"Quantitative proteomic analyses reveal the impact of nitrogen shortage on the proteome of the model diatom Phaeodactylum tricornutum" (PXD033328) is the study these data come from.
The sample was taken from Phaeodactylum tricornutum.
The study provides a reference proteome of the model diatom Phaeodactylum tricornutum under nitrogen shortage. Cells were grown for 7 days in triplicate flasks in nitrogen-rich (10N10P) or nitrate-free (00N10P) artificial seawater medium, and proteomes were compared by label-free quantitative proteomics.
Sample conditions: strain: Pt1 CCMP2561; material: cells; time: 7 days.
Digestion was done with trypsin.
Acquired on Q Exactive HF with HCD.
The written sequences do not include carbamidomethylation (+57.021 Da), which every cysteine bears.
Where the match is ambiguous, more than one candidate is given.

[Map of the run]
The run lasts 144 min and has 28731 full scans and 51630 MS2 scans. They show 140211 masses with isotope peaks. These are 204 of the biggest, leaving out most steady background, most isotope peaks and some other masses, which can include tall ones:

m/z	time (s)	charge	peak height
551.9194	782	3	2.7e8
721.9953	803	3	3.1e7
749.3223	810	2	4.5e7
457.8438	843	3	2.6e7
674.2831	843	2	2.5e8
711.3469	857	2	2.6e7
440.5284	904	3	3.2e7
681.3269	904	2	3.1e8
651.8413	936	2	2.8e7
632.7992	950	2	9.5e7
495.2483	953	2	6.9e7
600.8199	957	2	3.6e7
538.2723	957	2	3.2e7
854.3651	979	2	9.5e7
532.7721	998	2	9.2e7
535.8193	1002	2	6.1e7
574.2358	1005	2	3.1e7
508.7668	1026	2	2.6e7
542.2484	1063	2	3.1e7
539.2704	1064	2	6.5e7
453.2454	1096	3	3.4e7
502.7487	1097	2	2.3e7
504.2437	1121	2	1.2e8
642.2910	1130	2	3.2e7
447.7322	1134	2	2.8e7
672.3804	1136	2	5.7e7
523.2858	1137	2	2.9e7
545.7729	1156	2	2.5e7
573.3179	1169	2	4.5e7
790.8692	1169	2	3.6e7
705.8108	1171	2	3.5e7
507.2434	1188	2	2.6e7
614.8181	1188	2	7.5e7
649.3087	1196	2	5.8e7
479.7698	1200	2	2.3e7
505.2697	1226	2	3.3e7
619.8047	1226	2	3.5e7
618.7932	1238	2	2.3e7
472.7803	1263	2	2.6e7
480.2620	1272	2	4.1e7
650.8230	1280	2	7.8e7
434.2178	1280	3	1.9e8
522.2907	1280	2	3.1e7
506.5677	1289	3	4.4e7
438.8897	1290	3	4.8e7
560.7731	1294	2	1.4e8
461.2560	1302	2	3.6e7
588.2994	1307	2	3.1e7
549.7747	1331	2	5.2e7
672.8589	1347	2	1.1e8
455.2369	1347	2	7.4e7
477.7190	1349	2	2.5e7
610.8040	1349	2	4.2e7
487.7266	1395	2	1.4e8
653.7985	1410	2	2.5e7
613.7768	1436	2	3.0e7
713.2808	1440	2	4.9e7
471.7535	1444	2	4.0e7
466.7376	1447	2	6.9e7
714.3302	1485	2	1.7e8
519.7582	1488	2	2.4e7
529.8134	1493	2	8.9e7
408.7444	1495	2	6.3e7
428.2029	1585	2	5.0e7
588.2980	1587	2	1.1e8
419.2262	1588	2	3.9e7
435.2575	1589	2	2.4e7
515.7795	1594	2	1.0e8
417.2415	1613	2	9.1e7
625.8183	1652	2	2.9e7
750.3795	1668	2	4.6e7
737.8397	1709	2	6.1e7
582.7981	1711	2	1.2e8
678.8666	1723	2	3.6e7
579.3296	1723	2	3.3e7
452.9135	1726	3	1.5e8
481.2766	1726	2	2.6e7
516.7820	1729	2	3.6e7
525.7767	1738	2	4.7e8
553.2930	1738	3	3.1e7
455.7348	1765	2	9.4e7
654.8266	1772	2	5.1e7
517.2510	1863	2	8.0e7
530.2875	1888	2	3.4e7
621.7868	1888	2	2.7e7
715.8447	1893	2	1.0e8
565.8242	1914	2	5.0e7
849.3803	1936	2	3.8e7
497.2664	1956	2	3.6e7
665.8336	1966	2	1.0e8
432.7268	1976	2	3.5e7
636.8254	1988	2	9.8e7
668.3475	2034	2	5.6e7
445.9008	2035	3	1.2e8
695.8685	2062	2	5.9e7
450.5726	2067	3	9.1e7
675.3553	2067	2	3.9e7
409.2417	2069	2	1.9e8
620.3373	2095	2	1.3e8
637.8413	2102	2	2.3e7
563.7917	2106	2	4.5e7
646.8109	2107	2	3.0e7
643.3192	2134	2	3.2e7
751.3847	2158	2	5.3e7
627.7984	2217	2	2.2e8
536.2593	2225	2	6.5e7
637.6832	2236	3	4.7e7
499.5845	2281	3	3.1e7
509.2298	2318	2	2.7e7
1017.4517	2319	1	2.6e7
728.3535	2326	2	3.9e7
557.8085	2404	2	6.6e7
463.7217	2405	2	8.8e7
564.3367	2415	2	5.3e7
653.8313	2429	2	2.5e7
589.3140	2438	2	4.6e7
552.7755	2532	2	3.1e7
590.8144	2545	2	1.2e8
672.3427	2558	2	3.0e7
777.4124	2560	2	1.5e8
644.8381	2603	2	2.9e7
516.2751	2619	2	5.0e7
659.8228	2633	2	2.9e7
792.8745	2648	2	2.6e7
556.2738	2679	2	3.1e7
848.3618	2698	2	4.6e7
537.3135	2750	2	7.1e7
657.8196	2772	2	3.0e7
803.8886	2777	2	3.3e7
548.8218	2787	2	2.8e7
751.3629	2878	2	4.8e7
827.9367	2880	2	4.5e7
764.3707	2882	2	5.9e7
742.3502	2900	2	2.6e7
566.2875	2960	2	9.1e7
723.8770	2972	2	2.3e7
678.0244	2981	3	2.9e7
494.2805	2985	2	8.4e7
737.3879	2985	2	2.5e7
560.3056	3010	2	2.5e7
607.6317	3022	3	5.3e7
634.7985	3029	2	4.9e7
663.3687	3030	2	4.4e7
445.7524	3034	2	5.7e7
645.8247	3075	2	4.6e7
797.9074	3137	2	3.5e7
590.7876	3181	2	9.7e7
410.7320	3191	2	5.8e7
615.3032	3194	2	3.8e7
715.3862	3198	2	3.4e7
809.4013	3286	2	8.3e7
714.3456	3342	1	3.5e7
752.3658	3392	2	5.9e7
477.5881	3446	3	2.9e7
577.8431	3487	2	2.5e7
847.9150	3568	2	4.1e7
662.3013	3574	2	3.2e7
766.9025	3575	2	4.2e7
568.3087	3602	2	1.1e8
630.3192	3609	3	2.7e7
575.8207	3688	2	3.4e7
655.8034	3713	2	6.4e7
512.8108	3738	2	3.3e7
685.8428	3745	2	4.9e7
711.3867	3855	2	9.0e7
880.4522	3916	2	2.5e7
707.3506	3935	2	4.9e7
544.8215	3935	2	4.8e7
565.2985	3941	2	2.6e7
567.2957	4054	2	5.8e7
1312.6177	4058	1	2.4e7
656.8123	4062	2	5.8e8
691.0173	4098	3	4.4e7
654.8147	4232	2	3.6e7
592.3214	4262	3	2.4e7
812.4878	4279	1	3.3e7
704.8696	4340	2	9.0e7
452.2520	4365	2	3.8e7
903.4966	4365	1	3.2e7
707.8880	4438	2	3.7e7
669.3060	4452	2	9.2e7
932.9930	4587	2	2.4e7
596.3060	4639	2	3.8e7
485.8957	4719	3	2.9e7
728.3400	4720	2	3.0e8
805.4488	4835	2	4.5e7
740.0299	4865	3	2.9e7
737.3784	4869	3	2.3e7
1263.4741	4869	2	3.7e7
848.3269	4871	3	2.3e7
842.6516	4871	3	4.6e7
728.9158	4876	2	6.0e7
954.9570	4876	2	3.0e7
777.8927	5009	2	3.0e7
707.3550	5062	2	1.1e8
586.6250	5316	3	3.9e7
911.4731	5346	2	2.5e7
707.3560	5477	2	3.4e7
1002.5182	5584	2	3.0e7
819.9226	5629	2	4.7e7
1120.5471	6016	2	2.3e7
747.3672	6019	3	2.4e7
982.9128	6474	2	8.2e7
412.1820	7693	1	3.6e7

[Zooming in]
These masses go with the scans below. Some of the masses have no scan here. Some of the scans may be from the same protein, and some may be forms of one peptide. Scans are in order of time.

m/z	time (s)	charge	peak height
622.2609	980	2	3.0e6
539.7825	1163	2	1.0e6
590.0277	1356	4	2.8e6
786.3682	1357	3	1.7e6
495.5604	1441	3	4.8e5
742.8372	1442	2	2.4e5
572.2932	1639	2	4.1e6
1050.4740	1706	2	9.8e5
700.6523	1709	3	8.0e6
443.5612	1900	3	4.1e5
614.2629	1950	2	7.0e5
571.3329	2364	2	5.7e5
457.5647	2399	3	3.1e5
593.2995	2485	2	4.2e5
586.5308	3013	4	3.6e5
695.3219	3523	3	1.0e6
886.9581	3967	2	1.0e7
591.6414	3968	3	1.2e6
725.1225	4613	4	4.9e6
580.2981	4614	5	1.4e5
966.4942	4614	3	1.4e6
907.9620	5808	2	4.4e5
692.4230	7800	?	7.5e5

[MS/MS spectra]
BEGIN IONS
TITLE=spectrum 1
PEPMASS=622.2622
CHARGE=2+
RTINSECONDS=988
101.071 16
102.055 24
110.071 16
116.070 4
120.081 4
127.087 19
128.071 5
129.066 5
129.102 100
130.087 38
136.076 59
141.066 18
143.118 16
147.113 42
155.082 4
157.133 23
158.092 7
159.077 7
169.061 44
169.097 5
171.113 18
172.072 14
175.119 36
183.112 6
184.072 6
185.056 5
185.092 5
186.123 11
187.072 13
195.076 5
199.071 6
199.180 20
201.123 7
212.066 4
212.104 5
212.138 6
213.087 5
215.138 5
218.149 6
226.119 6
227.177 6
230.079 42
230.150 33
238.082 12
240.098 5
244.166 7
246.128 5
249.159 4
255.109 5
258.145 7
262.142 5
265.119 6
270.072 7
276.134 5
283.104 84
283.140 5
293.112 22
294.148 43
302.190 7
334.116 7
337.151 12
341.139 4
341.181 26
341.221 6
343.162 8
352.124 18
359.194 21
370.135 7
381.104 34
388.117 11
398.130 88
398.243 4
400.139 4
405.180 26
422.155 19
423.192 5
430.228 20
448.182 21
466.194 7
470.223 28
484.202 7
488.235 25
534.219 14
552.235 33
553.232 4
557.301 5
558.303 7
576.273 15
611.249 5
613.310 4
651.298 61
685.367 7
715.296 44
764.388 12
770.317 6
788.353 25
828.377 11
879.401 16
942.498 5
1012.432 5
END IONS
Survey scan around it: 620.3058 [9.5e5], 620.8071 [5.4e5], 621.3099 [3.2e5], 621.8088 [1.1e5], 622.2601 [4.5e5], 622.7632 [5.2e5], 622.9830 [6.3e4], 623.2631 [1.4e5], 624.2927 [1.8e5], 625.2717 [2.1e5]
Best hit: EGNDLYEEM(ox)K (0.99)
Source protein: ATP synthase subunit beta, chloroplastic (atpB, A0T0D2)
Identified fragments:
mz,ion
102.055,a1
129.102,y1-H2O
130.087,y1-NH3
136.076,immonium Y
147.113,y1
159.077,a2
169.061,b2-H2O
187.072,b2
230.150,y2-CH4SO
283.104,b3-H2O
294.148,y2
343.162,int(NDL)
359.194,y3-CH4SO
398.130,b4-H2O
405.180,y3-H2O
422.155,int(YEE)
423.192,y3
488.235,y4-CH4SO
534.219,y4-H2O
552.235,y4
651.298,y5-CH4SO
715.296,y5
828.377,y6

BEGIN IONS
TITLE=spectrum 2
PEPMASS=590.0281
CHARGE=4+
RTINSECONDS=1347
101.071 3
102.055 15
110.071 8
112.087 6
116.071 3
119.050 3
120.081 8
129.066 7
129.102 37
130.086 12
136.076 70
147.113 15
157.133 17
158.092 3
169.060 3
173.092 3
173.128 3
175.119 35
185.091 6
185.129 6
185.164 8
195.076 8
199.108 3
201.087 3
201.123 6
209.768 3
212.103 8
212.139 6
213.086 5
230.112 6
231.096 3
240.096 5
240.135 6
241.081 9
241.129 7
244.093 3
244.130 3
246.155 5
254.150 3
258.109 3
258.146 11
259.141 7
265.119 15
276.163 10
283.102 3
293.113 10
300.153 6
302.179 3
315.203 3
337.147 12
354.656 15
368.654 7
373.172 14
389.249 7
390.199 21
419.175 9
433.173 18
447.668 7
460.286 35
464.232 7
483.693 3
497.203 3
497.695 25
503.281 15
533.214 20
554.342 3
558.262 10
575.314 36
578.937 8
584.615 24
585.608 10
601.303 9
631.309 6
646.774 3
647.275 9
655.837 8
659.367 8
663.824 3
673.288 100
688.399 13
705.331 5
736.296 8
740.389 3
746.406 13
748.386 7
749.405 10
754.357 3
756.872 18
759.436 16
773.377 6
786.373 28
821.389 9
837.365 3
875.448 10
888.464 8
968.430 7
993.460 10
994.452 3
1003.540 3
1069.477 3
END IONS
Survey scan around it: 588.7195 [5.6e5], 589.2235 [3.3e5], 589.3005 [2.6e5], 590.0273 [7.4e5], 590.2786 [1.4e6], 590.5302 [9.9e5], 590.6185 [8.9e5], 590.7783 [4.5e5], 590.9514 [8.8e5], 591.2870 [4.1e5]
Best hit: TREGNDLYEEM(ox)KESGVINEK (0.99)
Source protein: ATP synthase subunit beta, chloroplastic (atpB, A0T0D2)
Identified fragments:
mz,ion
102.055,immonium E
112.087,immonium R-NH3
129.102,y1-H2O
130.086,y1-NH3
136.076,immonium Y
147.113,y1
241.129,b2-NH3
244.130,int(SGV)
258.146,y2-H2O
337.147,b6(2+)
373.172,y3-NH3
390.199,y3
503.281,y4
558.262,b5
631.309,y11-H2O(2+)
659.367,y6
673.288,b6
746.406,y7
786.373,b7
875.448,y8
1003.540,y9

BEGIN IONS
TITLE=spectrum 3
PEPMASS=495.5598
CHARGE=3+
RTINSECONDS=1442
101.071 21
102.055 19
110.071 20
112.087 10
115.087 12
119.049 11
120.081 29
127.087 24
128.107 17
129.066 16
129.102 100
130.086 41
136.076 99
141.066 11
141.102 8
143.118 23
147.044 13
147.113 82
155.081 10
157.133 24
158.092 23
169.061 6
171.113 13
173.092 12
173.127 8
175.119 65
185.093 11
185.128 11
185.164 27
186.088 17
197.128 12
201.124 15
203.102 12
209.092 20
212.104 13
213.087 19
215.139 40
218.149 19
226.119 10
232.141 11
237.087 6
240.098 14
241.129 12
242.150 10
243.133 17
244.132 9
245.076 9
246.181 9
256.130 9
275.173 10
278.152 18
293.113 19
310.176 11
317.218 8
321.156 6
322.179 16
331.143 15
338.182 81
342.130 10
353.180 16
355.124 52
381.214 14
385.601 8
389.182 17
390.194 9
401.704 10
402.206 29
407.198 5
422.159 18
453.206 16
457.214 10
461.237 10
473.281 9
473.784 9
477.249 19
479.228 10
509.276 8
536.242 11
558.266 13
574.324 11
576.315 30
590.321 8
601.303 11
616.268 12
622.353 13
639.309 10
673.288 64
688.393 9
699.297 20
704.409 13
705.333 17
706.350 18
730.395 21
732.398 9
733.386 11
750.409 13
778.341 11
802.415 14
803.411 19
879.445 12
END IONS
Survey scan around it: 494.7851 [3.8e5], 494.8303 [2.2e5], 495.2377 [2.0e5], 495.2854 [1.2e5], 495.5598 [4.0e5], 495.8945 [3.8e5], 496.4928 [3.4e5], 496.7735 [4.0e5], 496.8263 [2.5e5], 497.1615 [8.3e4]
Against scan 2, this peptide measures about 872.43 Da lighter. Recurring here: that scan's b5, b6 and y1.
Best hit: TREGNDLYEEMK (0.99)
Source protein: ATP synthase subunit beta, chloroplastic (atpB, A0T0D2)
Identified fragments:
mz,ion
102.055,immonium E
112.087,immonium R-NH3
129.102,y1-H2O
130.086,y1-NH3
136.076,immonium Y
147.113,y1
241.129,b2-NH3
278.152,y2
389.182,y3-H2O
407.198,y3
422.159,int(YEE)
457.214,int(REGN)
536.242,y4
558.266,b5
673.288,b6
699.297,y5

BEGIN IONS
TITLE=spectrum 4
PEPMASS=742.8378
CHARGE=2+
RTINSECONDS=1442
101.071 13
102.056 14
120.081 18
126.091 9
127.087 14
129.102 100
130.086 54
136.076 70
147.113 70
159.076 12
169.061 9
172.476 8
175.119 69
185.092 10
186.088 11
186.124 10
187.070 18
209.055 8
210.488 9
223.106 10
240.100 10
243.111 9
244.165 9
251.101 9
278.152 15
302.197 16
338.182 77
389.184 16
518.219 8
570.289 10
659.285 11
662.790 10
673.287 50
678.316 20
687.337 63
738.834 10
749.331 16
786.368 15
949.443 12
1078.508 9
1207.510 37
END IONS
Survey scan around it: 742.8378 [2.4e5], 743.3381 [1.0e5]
Same neutral mass as scan 3, in a different charge state and at about the same time. The peaks in common include scan 3's b6, y1 and y2.
Best hit: TREGNDLYEEMK (0.90)
Source protein: ATP synthase subunit beta, chloroplastic (atpB, A0T0D2)
Identified fragments:
mz,ion
102.056,immonium E
129.102,y1-H2O
130.086,y1-NH3
136.076,immonium Y
147.113,y1
278.152,y2
389.184,y3-H2O
518.219,y4-H2O
673.287,b6
786.368,b7
949.443,b8
1207.510,b10

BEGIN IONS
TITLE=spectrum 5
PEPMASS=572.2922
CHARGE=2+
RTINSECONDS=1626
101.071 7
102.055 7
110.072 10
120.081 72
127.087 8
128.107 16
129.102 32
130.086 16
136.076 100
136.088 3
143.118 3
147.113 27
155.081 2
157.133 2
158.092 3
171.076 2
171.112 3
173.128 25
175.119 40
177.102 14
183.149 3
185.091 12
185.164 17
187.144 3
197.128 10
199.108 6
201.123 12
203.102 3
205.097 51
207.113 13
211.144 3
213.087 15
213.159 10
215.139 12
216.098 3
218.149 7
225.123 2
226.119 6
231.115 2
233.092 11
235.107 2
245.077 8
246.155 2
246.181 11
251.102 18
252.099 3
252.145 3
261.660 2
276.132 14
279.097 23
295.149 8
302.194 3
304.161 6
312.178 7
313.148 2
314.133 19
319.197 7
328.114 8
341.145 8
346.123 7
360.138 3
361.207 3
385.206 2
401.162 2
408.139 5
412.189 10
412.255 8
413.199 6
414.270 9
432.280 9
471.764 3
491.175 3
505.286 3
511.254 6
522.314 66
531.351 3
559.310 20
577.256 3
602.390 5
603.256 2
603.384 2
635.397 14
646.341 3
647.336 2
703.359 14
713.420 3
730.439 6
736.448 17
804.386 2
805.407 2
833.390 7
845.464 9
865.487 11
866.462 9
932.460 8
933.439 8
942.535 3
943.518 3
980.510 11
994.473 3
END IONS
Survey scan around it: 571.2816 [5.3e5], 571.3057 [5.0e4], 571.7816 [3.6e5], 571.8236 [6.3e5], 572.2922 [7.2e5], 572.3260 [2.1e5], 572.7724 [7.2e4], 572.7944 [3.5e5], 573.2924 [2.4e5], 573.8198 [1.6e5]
Best hit: YDETLPIHR (0.99)
Source protein: ATP synthase subunit beta, chloroplastic (atpB, A0T0D2)
Identified fragments:
mz,ion
102.055,immonium E
110.072,immonium H
136.076,immonium Y
158.092,y1-NH3
175.119,y1
251.102,a2
261.660,y4(2+)
279.097,b2
295.149,y2-NH3
312.178,y2
328.114,int(DET-H2O)
346.123,int(DET)
408.139,b3
491.175,b4-H2O
505.286,y4-NH3
522.314,y4
635.397,y5
736.448,y6
865.487,y7
980.510,y8
Probably mixed in: FGAYGSPTDVK (2+), giving y1 147.113, b2 205.097, y2 246.181, b3 276.132, y3 361.207, y5 559.310, y6 646.341, y7 703.359

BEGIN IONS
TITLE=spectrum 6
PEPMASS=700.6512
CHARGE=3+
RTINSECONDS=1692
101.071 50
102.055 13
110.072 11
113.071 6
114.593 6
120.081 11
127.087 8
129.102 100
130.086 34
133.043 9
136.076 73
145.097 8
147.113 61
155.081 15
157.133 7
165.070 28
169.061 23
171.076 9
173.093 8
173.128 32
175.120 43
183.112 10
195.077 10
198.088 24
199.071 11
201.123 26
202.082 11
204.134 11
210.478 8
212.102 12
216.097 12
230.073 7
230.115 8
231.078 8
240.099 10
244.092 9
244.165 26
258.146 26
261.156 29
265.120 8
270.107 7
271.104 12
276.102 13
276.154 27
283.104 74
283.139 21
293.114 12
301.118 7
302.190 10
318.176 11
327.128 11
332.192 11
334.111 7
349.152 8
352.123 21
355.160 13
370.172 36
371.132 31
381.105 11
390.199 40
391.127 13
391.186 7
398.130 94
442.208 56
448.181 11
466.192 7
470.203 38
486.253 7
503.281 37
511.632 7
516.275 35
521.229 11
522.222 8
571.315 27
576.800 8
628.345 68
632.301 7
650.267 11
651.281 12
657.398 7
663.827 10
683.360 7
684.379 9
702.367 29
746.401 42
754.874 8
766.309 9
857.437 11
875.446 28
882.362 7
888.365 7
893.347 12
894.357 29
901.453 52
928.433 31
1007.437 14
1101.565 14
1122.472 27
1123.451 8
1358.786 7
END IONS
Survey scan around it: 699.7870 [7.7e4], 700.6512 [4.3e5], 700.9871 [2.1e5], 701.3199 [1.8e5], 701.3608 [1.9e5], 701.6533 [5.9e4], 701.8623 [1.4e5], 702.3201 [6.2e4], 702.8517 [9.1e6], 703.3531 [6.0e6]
Relative to scan 2, this peptide measures about 257.15 Da lighter. Shared peaks include scan 2's y1, y3, y4, y7 and y8. Shifted by that mass: that scan's b5 to 301.118 (b3 here).
Best hit: EGNDLYEEM(ox)KESGVINEK (0.90)
Source protein: ATP synthase subunit beta, chloroplastic (atpB, A0T0D2)
Identified fragments:
mz,ion
102.055,a1
129.102,y1-H2O
130.086,y1-NH3
136.076,immonium Y
147.113,y1
169.061,b2-H2O
258.146,y2-H2O
276.154,y2
283.104,b3-H2O
301.118,b3
390.199,y3
398.130,b4-H2O
486.253,y4-NH3
503.281,y4
746.401,y7
857.437,y8-H2O
875.446,y8

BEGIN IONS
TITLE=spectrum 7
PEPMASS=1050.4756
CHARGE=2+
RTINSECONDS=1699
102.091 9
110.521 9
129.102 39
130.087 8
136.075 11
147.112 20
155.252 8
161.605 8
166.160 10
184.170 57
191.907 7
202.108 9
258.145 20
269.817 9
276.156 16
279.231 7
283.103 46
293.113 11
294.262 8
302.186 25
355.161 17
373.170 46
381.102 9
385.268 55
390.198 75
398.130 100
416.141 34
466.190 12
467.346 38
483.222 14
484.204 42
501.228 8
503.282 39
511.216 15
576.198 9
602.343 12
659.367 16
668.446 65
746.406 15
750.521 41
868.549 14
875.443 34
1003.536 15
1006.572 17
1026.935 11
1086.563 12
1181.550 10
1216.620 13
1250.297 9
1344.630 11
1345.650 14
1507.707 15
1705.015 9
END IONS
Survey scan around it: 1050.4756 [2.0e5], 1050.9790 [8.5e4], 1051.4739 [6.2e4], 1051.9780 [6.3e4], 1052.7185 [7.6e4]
The same neutral mass as scan 6, in a different charge state and at about the same time. Shared peaks include that scan's y1, y2, y3, y4, y7 and y8.
Best hit: EGNDLYEEM(ox)KESGVINEK (0.99)
Source protein: ATP synthase subunit beta, chloroplastic (atpB, A0T0D2)
Identified fragments:
mz,ion
129.102,y1-H2O
130.087,y1-NH3
136.075,immonium Y
147.112,y1
258.145,y2-H2O
276.156,y2
283.103,b3-H2O
293.113,int(YE)
373.170,y3-NH3
390.198,y3
398.130,b4-H2O
416.141,b4
503.282,y4
511.216,b5-H2O
602.343,y5
659.367,y6
746.406,y7
875.443,y8
1003.536,y9

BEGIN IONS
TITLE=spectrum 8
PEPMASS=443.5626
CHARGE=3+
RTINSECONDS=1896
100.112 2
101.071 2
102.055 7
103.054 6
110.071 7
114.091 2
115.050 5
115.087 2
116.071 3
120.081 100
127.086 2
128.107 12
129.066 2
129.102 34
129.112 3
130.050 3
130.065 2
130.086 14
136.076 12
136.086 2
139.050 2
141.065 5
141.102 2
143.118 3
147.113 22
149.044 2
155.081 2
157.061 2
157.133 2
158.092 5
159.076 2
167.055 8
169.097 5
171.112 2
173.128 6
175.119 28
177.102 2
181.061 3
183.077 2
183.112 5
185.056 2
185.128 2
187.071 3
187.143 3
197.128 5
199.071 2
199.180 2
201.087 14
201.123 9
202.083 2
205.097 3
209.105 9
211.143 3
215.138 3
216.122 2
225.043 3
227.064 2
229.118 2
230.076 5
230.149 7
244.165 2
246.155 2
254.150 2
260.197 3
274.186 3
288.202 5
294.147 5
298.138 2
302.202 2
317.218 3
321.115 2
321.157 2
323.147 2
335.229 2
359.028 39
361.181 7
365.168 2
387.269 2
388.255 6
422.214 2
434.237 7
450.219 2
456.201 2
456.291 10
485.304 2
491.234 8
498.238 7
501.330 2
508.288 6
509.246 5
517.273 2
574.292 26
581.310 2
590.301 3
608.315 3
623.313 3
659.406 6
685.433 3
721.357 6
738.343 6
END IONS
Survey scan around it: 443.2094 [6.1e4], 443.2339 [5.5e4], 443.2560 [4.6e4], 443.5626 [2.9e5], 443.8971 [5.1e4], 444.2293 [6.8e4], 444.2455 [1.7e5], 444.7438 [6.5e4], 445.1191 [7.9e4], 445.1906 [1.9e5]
Best hit: AHGGVSVFGGVGER (0.99)
Source protein: ATP synthase subunit beta, chloroplastic (atpB, A0T0D2)
Identified fragments:
mz,ion
102.055,immonium E
110.071,immonium H
120.081,immonium F
129.112,immonium R
158.092,y1-NH3
175.119,y1
209.105,b2
323.147,b4
361.181,y3
422.214,b5
491.234,b6-H2O
509.246,b6
517.273,y5
574.292,y6
590.301,b7-H2O
608.315,b7
721.357,y7

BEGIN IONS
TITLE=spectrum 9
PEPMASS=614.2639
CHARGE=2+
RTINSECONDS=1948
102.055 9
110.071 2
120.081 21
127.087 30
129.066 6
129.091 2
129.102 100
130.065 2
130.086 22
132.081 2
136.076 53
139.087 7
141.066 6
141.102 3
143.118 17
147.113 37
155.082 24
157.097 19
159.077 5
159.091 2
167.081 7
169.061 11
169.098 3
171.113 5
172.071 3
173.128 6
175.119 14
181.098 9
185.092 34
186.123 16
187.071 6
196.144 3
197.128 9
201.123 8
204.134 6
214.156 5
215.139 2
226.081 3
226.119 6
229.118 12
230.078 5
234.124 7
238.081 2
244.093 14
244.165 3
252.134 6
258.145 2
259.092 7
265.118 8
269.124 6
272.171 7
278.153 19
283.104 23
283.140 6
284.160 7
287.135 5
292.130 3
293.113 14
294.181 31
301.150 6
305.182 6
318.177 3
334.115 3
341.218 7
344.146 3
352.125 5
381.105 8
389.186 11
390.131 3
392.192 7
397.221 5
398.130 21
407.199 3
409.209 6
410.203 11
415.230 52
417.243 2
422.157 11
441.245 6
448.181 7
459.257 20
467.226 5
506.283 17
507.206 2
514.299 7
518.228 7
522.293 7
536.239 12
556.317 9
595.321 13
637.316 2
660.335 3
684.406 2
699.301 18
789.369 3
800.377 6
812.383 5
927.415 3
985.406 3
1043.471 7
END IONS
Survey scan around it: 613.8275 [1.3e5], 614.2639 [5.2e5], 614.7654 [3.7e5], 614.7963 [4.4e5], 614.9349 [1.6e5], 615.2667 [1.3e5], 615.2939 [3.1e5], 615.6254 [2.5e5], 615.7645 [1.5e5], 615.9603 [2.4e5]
Against scan 1, this peptide measures about 16.00 Da lighter. The peaks in common include that scan's b2 and y1. Moved by the same mass: that scan's y2 to 278.153, y3 to 407.199, y4 to 536.239, y5 to 699.301, y6 to 812.383.
Best hit: EGNDLYEEMK (0.99)
Source protein: ATP synthase subunit beta, chloroplastic (atpB, A0T0D2)
Identified fragments:
mz,ion
102.055,a1
129.102,y1-H2O
130.086,y1-NH3
136.076,immonium Y
147.113,y1
159.077,a2
169.061,b2-H2O
187.071,b2
278.153,y2
283.104,b3-H2O
389.186,y3-H2O
390.131,int(EEM)
398.130,b4-H2O
407.199,y3
422.157,int(YEE)
518.228,y4-H2O
536.239,y4
699.301,y5
812.383,y6
927.415,y7
Probably mixed in: GKDQYDLDFK (2+), giving b2 186.123, y2 294.181, b3 301.150, y3 409.209, y4 522.293, y5 637.316, y6 800.377, y8 1043.471

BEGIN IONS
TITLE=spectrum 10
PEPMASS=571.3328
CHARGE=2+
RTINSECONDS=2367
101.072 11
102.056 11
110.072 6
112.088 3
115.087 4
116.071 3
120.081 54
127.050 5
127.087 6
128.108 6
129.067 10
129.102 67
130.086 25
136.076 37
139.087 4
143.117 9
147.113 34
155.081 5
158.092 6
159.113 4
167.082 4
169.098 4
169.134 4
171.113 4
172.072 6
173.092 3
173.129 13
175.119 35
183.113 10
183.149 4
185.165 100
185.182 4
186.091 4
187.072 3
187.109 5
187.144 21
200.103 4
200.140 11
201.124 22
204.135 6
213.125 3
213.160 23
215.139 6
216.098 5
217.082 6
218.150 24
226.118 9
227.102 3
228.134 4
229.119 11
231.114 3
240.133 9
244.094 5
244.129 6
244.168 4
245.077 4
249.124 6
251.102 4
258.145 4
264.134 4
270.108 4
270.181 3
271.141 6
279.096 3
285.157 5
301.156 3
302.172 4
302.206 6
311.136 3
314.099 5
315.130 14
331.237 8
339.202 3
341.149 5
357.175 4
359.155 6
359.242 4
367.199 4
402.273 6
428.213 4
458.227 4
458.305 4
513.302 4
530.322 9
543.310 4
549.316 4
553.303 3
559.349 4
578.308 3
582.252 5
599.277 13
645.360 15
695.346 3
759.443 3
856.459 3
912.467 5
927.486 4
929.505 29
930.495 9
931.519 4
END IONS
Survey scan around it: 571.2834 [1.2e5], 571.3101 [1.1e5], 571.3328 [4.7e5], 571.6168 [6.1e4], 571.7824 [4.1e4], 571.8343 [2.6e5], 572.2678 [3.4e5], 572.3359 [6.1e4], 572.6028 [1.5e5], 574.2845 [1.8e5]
Best hit: LVGNIDQAIAK (0.99)
Source protein: ATP synthase subunit beta, chloroplastic (atpB, A0T0D2)
Identified fragments:
mz,ion
101.072,immonium Q
129.102,y1-H2O
130.086,y1-NH3
147.113,y1
185.165,a2
200.140,y2-H2O
201.124,y2-NH3
213.160,b2
218.150,y2
270.181,b3
271.141,int(VGN)
285.157,int(GNI)
315.130,int(DQA)
331.237,y3
357.175,int(IDQ)
367.199,b4-NH3
402.273,y4
428.213,int(IDQA)
513.302,y5-NH3
530.322,y5
645.360,y6
912.467,y9-NH3
929.505,y9

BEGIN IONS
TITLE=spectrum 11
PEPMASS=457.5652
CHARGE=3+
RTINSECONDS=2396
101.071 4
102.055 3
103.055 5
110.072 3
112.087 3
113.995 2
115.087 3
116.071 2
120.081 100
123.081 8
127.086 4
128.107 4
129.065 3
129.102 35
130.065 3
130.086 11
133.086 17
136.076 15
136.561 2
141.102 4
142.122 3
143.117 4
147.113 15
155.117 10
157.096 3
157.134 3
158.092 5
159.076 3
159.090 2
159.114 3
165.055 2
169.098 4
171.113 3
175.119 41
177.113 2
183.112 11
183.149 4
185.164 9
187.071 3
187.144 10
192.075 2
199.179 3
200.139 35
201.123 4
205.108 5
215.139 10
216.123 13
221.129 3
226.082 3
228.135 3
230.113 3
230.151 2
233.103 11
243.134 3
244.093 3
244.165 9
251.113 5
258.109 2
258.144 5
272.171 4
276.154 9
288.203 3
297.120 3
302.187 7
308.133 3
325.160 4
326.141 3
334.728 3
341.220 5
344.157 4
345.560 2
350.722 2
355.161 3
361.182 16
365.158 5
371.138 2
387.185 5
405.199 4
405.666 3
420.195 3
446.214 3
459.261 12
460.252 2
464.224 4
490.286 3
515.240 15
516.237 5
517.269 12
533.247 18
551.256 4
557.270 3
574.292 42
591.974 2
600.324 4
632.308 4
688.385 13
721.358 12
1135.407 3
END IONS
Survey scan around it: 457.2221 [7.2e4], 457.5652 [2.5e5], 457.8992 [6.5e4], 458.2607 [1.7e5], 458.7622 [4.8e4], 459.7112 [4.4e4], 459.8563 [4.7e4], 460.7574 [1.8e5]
Compared with scan 8, this peptide measures about 42.01 Da heavier. Shared peaks include that scan's y1, y3, y5, y6 and y7. Shifted by that mass: that scan's b2 to 251.113, b4 to 365.158, b5 to 464.224, b6 to 551.256.
Best hit: (ac)-AHGGVSVFGGVGER (0.90)
Source protein: ATP synthase subunit beta, chloroplastic (atpB, A0T0D2)
Identified fragments:
mz,ion
102.055,immonium E
110.072,immonium H
112.087,immonium R-NH3
120.081,immonium F
158.092,y1-NH3
175.119,y1
233.103,b2-H2O
251.113,b2
308.133,b3
344.157,y3-NH3
361.182,y3
365.158,b4
446.214,b5-H2O
460.252,y4
464.224,b5
517.269,y5
533.247,b6-H2O
551.256,b6
557.270,y6-NH3
574.292,y6
632.308,b7-H2O
721.358,y7

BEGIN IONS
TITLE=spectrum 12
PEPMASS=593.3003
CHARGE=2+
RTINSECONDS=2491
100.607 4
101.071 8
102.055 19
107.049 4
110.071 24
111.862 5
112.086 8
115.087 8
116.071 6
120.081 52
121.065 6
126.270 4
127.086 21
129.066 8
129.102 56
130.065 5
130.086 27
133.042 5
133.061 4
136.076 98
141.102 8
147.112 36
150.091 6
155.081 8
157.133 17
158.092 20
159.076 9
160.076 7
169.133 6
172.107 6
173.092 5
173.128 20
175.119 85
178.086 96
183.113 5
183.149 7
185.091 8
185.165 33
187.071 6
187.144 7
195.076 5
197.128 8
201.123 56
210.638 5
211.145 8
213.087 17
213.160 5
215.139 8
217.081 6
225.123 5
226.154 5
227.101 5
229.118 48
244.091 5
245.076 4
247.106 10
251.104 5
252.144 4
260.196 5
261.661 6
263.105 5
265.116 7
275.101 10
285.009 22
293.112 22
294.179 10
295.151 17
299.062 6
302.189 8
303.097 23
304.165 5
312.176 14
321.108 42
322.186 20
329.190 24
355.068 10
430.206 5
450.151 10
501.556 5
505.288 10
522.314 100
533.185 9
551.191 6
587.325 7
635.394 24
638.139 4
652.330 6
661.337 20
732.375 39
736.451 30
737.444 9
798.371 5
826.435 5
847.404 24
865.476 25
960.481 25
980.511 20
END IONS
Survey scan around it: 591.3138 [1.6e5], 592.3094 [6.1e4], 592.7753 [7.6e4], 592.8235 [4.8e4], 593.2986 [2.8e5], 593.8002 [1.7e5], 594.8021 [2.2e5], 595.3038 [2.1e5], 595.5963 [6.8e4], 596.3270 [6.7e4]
Relative to scan 5, the neutral mass is about 42.02 Da heavier. The peaks in common include scan 5's y1, y2, y4, y4(2+), y5, y6, y7 and y8. Moved by the same mass: that scan's b2 to 321.108, b3 to 450.151.
Best hit: (ac)-YDETLPIHR (0.85)
Source protein: ATP synthase subunit beta, chloroplastic (atpB, A0T0D2)
Identified fragments:
mz,ion
102.055,immonium E
110.071,immonium H
112.086,immonium R-NH3
136.076,immonium Y
158.092,y1-NH3
175.119,y1
178.086,a1
183.149,int(LP-CO)
187.144,int(TL-CO)
197.128,int(TL-H2O)
211.145,int(LP)
215.139,int(TL)
217.081,int(DE-CO)
245.076,int(DE)
261.661,y4(2+)
293.112,a2
295.151,y2-NH3
303.097,b2-H2O
312.176,y2
321.108,b2
450.151,b3
505.288,y4-NH3
522.314,y4
533.185,b4-H2O
551.191,b4
635.394,y5
736.451,y6
865.476,y7
980.511,y8

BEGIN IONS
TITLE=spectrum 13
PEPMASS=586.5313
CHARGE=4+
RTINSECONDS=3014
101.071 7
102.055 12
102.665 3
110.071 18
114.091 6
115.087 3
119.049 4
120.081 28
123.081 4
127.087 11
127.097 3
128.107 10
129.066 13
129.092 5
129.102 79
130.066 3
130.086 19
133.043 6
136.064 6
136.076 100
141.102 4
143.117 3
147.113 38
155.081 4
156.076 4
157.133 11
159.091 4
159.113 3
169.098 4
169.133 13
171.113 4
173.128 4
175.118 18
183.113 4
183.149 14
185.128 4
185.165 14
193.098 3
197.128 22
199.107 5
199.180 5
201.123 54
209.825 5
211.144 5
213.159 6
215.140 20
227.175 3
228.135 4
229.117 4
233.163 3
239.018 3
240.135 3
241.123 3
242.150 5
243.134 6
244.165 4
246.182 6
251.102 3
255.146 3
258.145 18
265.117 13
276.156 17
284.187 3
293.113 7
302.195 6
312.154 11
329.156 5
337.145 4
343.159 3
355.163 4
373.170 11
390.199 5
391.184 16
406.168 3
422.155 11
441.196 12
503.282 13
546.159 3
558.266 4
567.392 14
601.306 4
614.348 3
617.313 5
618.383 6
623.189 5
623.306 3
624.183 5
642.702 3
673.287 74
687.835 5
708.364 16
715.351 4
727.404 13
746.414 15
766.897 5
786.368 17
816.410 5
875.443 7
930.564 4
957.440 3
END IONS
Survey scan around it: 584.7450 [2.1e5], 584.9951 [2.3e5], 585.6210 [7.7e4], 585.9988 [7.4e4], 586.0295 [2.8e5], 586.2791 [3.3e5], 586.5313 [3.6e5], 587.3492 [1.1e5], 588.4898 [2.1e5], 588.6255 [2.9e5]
Best hit: TREGNDLYEEMKESGVINEK isolated at M+2 (0.90)
Source protein: ATP synthase subunit beta, chloroplastic (atpB, A0T0D2)
Identified fragments:
mz,ion
102.055,immonium E
129.102,y1-H2O
130.066,y2-NH3(2+)
130.086,y1-NH3
136.076,immonium Y
147.113,y1
258.145,y2-H2O
276.156,y2
337.145,b6(2+)
343.159,int(NDL)
373.170,y3-NH3
390.199,y3
422.155,int(YEE)
503.282,y4
558.266,b5
623.306,y11-H2O(2+)
673.287,b6
687.835,y12-H2O(2+)
746.414,y7
786.368,b7
875.443,y8

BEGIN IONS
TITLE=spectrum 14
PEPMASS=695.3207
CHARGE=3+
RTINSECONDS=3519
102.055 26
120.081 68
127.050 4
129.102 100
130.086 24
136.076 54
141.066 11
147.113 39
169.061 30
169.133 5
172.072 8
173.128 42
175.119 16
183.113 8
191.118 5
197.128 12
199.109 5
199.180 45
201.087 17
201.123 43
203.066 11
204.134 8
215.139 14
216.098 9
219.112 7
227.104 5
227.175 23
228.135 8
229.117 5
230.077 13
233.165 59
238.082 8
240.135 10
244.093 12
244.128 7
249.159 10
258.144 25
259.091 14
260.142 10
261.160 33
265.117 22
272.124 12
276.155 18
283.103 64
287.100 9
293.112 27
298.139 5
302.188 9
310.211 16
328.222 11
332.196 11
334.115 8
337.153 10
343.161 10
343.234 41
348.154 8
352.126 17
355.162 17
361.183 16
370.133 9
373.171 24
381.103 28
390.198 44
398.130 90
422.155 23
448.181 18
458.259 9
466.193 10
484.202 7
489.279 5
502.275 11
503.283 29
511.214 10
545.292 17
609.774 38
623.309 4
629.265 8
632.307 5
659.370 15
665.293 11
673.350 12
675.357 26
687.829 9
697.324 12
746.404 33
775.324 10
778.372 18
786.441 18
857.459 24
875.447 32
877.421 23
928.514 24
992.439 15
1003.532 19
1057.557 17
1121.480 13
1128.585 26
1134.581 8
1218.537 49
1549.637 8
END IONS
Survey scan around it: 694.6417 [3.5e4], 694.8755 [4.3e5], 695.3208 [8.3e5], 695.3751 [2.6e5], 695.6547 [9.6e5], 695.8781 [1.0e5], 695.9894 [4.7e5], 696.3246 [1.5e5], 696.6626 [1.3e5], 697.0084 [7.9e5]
Against scan 6, this peptide measures about 15.99 Da lighter. Recurring here: that scan's y1, y2, y3, y4, y7 and y8.
Best hit: EGNDLYEEMKESGVINEK (0.99)
Source protein: ATP synthase subunit beta, chloroplastic (atpB, A0T0D2)
Identified fragments:
mz,ion
102.055,a1
129.102,y1-H2O
130.086,y1-NH3
136.076,immonium Y
147.113,y1
169.061,b2-H2O
244.128,int(SGV)
258.144,y2-H2O
276.155,y2
283.103,b3-H2O
287.100,int(GND)
343.161,int(NDL)
373.171,y3-NH3
390.198,y3
398.130,b4-H2O
422.155,int(YEE)
502.275,y9(2+)
503.283,y4
511.214,b5-H2O
623.309,y11-H2O(2+)
659.370,y6
687.829,y12-H2O(2+)
746.404,y7
778.372,y13(2+)
875.447,y8
1134.581,y10

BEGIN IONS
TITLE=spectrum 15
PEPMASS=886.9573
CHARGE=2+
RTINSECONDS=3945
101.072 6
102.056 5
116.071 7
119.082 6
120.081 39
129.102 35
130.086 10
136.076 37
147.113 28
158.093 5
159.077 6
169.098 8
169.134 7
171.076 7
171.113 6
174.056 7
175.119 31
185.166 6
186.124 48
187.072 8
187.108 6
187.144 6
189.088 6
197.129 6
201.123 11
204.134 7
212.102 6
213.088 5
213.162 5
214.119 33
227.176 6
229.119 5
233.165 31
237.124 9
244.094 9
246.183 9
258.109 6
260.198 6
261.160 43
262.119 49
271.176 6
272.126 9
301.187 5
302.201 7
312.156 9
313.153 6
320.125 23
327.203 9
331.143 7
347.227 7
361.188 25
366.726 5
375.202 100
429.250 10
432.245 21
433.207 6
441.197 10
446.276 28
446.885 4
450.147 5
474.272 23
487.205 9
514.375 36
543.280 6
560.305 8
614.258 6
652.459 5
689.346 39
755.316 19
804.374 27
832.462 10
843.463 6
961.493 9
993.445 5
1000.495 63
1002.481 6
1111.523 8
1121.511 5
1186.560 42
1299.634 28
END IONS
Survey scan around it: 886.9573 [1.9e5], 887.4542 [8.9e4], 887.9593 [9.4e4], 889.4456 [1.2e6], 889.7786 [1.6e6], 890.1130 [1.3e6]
Best hit: IFNVIGEPVDEQGEVK (0.99)
Source protein: ATP synthase subunit beta, chloroplastic (atpB, A0T0D2)
Identified fragments:
mz,ion
101.072,immonium Q
102.056,immonium E
120.081,immonium F
129.102,y1-H2O
130.086,y1-NH3
147.113,y1
159.077,int(GE-CO)
169.134,int(PV-CO)
171.113,int(IG)
185.166,int(VI-CO)
186.124,int(NV-CO)
187.072,int(GE)
197.129,int(PV)
201.123,int(EV-CO)
213.162,int(VI)
214.119,int(NV)
229.119,int(EV)
233.165,a2
246.183,y2
258.109,int(EQ)
261.160,b2
262.119,int(FN)
312.156,int(PVD)
327.203,int(NVI)
361.188,int(FNV)
375.202,b3
432.245,y4
441.197,int(EPVD)
446.276,a4
474.272,b4
543.280,y5-NH3
560.305,y5
689.346,y6
804.374,y7
1000.495,y9
1111.523,y10-H2O
1186.560,y11
1299.634,y12

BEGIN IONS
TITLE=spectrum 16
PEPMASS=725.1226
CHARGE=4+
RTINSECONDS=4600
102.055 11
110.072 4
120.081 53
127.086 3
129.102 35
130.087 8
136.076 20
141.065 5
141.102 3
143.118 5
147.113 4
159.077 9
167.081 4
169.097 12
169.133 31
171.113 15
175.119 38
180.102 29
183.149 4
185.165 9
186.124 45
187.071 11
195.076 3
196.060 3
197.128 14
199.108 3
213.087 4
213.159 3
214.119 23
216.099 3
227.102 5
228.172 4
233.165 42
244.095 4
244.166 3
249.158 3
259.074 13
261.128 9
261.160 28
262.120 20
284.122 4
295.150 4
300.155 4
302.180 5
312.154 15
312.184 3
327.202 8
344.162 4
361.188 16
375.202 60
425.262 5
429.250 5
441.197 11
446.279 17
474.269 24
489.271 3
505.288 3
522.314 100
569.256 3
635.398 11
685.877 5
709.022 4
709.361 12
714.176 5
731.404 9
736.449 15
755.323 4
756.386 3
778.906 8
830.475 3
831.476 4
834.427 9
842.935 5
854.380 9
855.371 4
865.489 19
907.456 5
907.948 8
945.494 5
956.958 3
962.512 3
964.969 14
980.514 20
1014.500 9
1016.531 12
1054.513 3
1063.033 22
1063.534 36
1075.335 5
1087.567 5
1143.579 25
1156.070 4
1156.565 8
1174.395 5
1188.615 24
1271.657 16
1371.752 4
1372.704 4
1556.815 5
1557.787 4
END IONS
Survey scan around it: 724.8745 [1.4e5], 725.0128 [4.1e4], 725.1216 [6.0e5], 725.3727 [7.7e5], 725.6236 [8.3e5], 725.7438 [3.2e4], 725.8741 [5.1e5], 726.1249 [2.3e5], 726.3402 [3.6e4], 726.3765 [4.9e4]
Compared with scan 15, the neutral mass is about 1124.56 Da heavier. The peaks in common include that scan's b2, b3 and b4. Moved by the same mass: that scan's y4 to 1556.815 (y13 here).
Best hit: IFNVIGEPVDEQGEVKYDETLPIHR (0.99)
Source protein: ATP synthase subunit beta, chloroplastic (atpB, A0T0D2)
Identified fragments:
mz,ion
102.055,immonium E
110.072,immonium H
120.081,immonium F
136.076,immonium Y
143.118,int(IG-CO)
159.077,int(GE-CO)
169.133,int(PV-CO)
171.113,int(IG)
175.119,y1
185.165,int(VI-CO)
186.124,int(NV-CO)
187.071,int(GE)
197.128,int(PV)
199.108,int(EP-CO)
213.159,int(VI)
214.119,int(NV)
227.102,int(EP)
228.172,int(VK)
233.165,a2
261.160,b2
262.120,int(FN)
284.122,int(GEP)
295.150,y2-NH3
300.155,int(IGE)
312.154,int(PVD)
327.202,int(NVI)
361.188,int(FNV)
375.202,b3
425.262,y3
441.197,int(EPVD)
446.279,a4
474.269,b4
505.288,y4-NH3
522.314,y4
569.256,int(PVDEQ)
635.398,y5
685.877,y11(2+)
709.022,y18(3+)
736.449,y6
756.386,b7-NH3
778.906,y13(2+)
834.427,y14-NH3(2+)
842.935,y14(2+)
865.489,y7
907.456,y15(2+)
962.512,y8-H2O
964.969,y16(2+)
980.514,y8
1014.500,y17(2+)
1054.513,y18-NH3(2+)
1063.033,y18(2+)
1063.534,y18(2+) iso1
1143.579,y9
1156.070,y20(2+)
1156.565,y20(2+) iso1
1556.815,y13
Probably mixed in: LM(ox)TAADVLESLNR (2+), giving b2 261.128, y6 731.404, y7 830.475, y8 945.494, y9 1016.531, y10 1087.567, y11 1188.615

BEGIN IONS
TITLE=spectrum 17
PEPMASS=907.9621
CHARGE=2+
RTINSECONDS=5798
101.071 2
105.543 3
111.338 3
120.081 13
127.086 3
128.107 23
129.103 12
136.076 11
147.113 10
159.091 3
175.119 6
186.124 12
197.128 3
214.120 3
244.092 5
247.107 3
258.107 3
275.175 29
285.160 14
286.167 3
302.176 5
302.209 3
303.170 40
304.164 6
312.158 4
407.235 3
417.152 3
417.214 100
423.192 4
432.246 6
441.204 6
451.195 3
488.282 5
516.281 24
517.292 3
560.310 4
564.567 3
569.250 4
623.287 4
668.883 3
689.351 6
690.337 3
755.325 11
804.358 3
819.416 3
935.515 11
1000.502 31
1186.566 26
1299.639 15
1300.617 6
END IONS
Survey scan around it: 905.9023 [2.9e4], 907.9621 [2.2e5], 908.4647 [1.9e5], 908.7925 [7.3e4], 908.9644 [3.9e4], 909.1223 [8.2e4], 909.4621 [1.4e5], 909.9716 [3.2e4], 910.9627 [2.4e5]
Compared with scan 15, this peptide measures about 42.01 Da heavier. Recurring here: that scan's y1, y4, y5, y6, y7, y9, y11 and y12. Moved by the same mass: scan 15's b2 to 303.170, b3 to 417.214, b4 to 516.281.
Best hit: (ac)-IFNVIGEPVDEQGEVK (0.90)
Source protein: ATP synthase subunit beta, chloroplastic (atpB, A0T0D2)
Identified fragments:
mz,ion
101.071,immonium Q
120.081,immonium F
128.107,a1
129.103,y1-H2O
147.113,y1
186.124,int(NV-CO)
197.128,int(PV)
214.120,int(NV)
258.107,int(EQ)
275.175,a2
285.160,b2-H2O
303.170,b2
312.158,int(PVD)
417.214,b3
432.246,y4
516.281,b4
560.310,y5
689.351,y6
804.358,y7
1000.502,y9
1186.566,y11
1299.639,y12

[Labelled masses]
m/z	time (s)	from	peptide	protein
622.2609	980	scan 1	EGNDLYEEM(ox)K	atpB
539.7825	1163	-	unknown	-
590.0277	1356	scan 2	TREGNDLYEEM(ox)KESGVINEK	atpB
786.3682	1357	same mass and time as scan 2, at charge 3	TREGNDLYEEM(ox)KESGVINEK	atpB
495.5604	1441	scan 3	TREGNDLYEEMK	atpB
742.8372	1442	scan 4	TREGNDLYEEMK	atpB
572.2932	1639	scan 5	YDETLPIHR	atpB
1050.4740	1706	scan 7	EGNDLYEEM(ox)KESGVINEK	atpB
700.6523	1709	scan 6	EGNDLYEEM(ox)KESGVINEK	atpB
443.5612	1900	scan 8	AHGGVSVFGGVGER	atpB
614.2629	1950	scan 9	EGNDLYEEMK	atpB
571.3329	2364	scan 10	LVGNIDQAIAK	atpB
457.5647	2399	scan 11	(ac)-AHGGVSVFGGVGER	atpB
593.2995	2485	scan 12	(ac)-YDETLPIHR	atpB
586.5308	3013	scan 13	TREGNDLYEEMKESGVINEK isolated at M+2	atpB
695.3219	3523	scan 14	EGNDLYEEMKESGVINEK	atpB
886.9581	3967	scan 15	IFNVIGEPVDEQGEVK	atpB
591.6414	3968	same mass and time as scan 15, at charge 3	IFNVIGEPVDEQGEVK	atpB
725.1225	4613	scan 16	IFNVIGEPVDEQGEVKYDETLPIHR	atpB
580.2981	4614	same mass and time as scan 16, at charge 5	IFNVIGEPVDEQGEVKYDETLPIHR	atpB
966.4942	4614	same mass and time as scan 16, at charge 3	IFNVIGEPVDEQGEVKYDETLPIHR	atpB
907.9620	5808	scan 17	(ac)-IFNVIGEPVDEQGEVK	atpB
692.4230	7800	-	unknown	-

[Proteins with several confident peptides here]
- Scans 1, 2, 3, 4, 5, 6, 7, 8, 9, 10, 11, 12, 13, 14, 15, 16 and 17: 9 peptides of ATP synthase subunit beta, chloroplastic (atpB, A0T0D2). These scans cover residues 94-118, 176-209 and 460-470 of its 475 residues.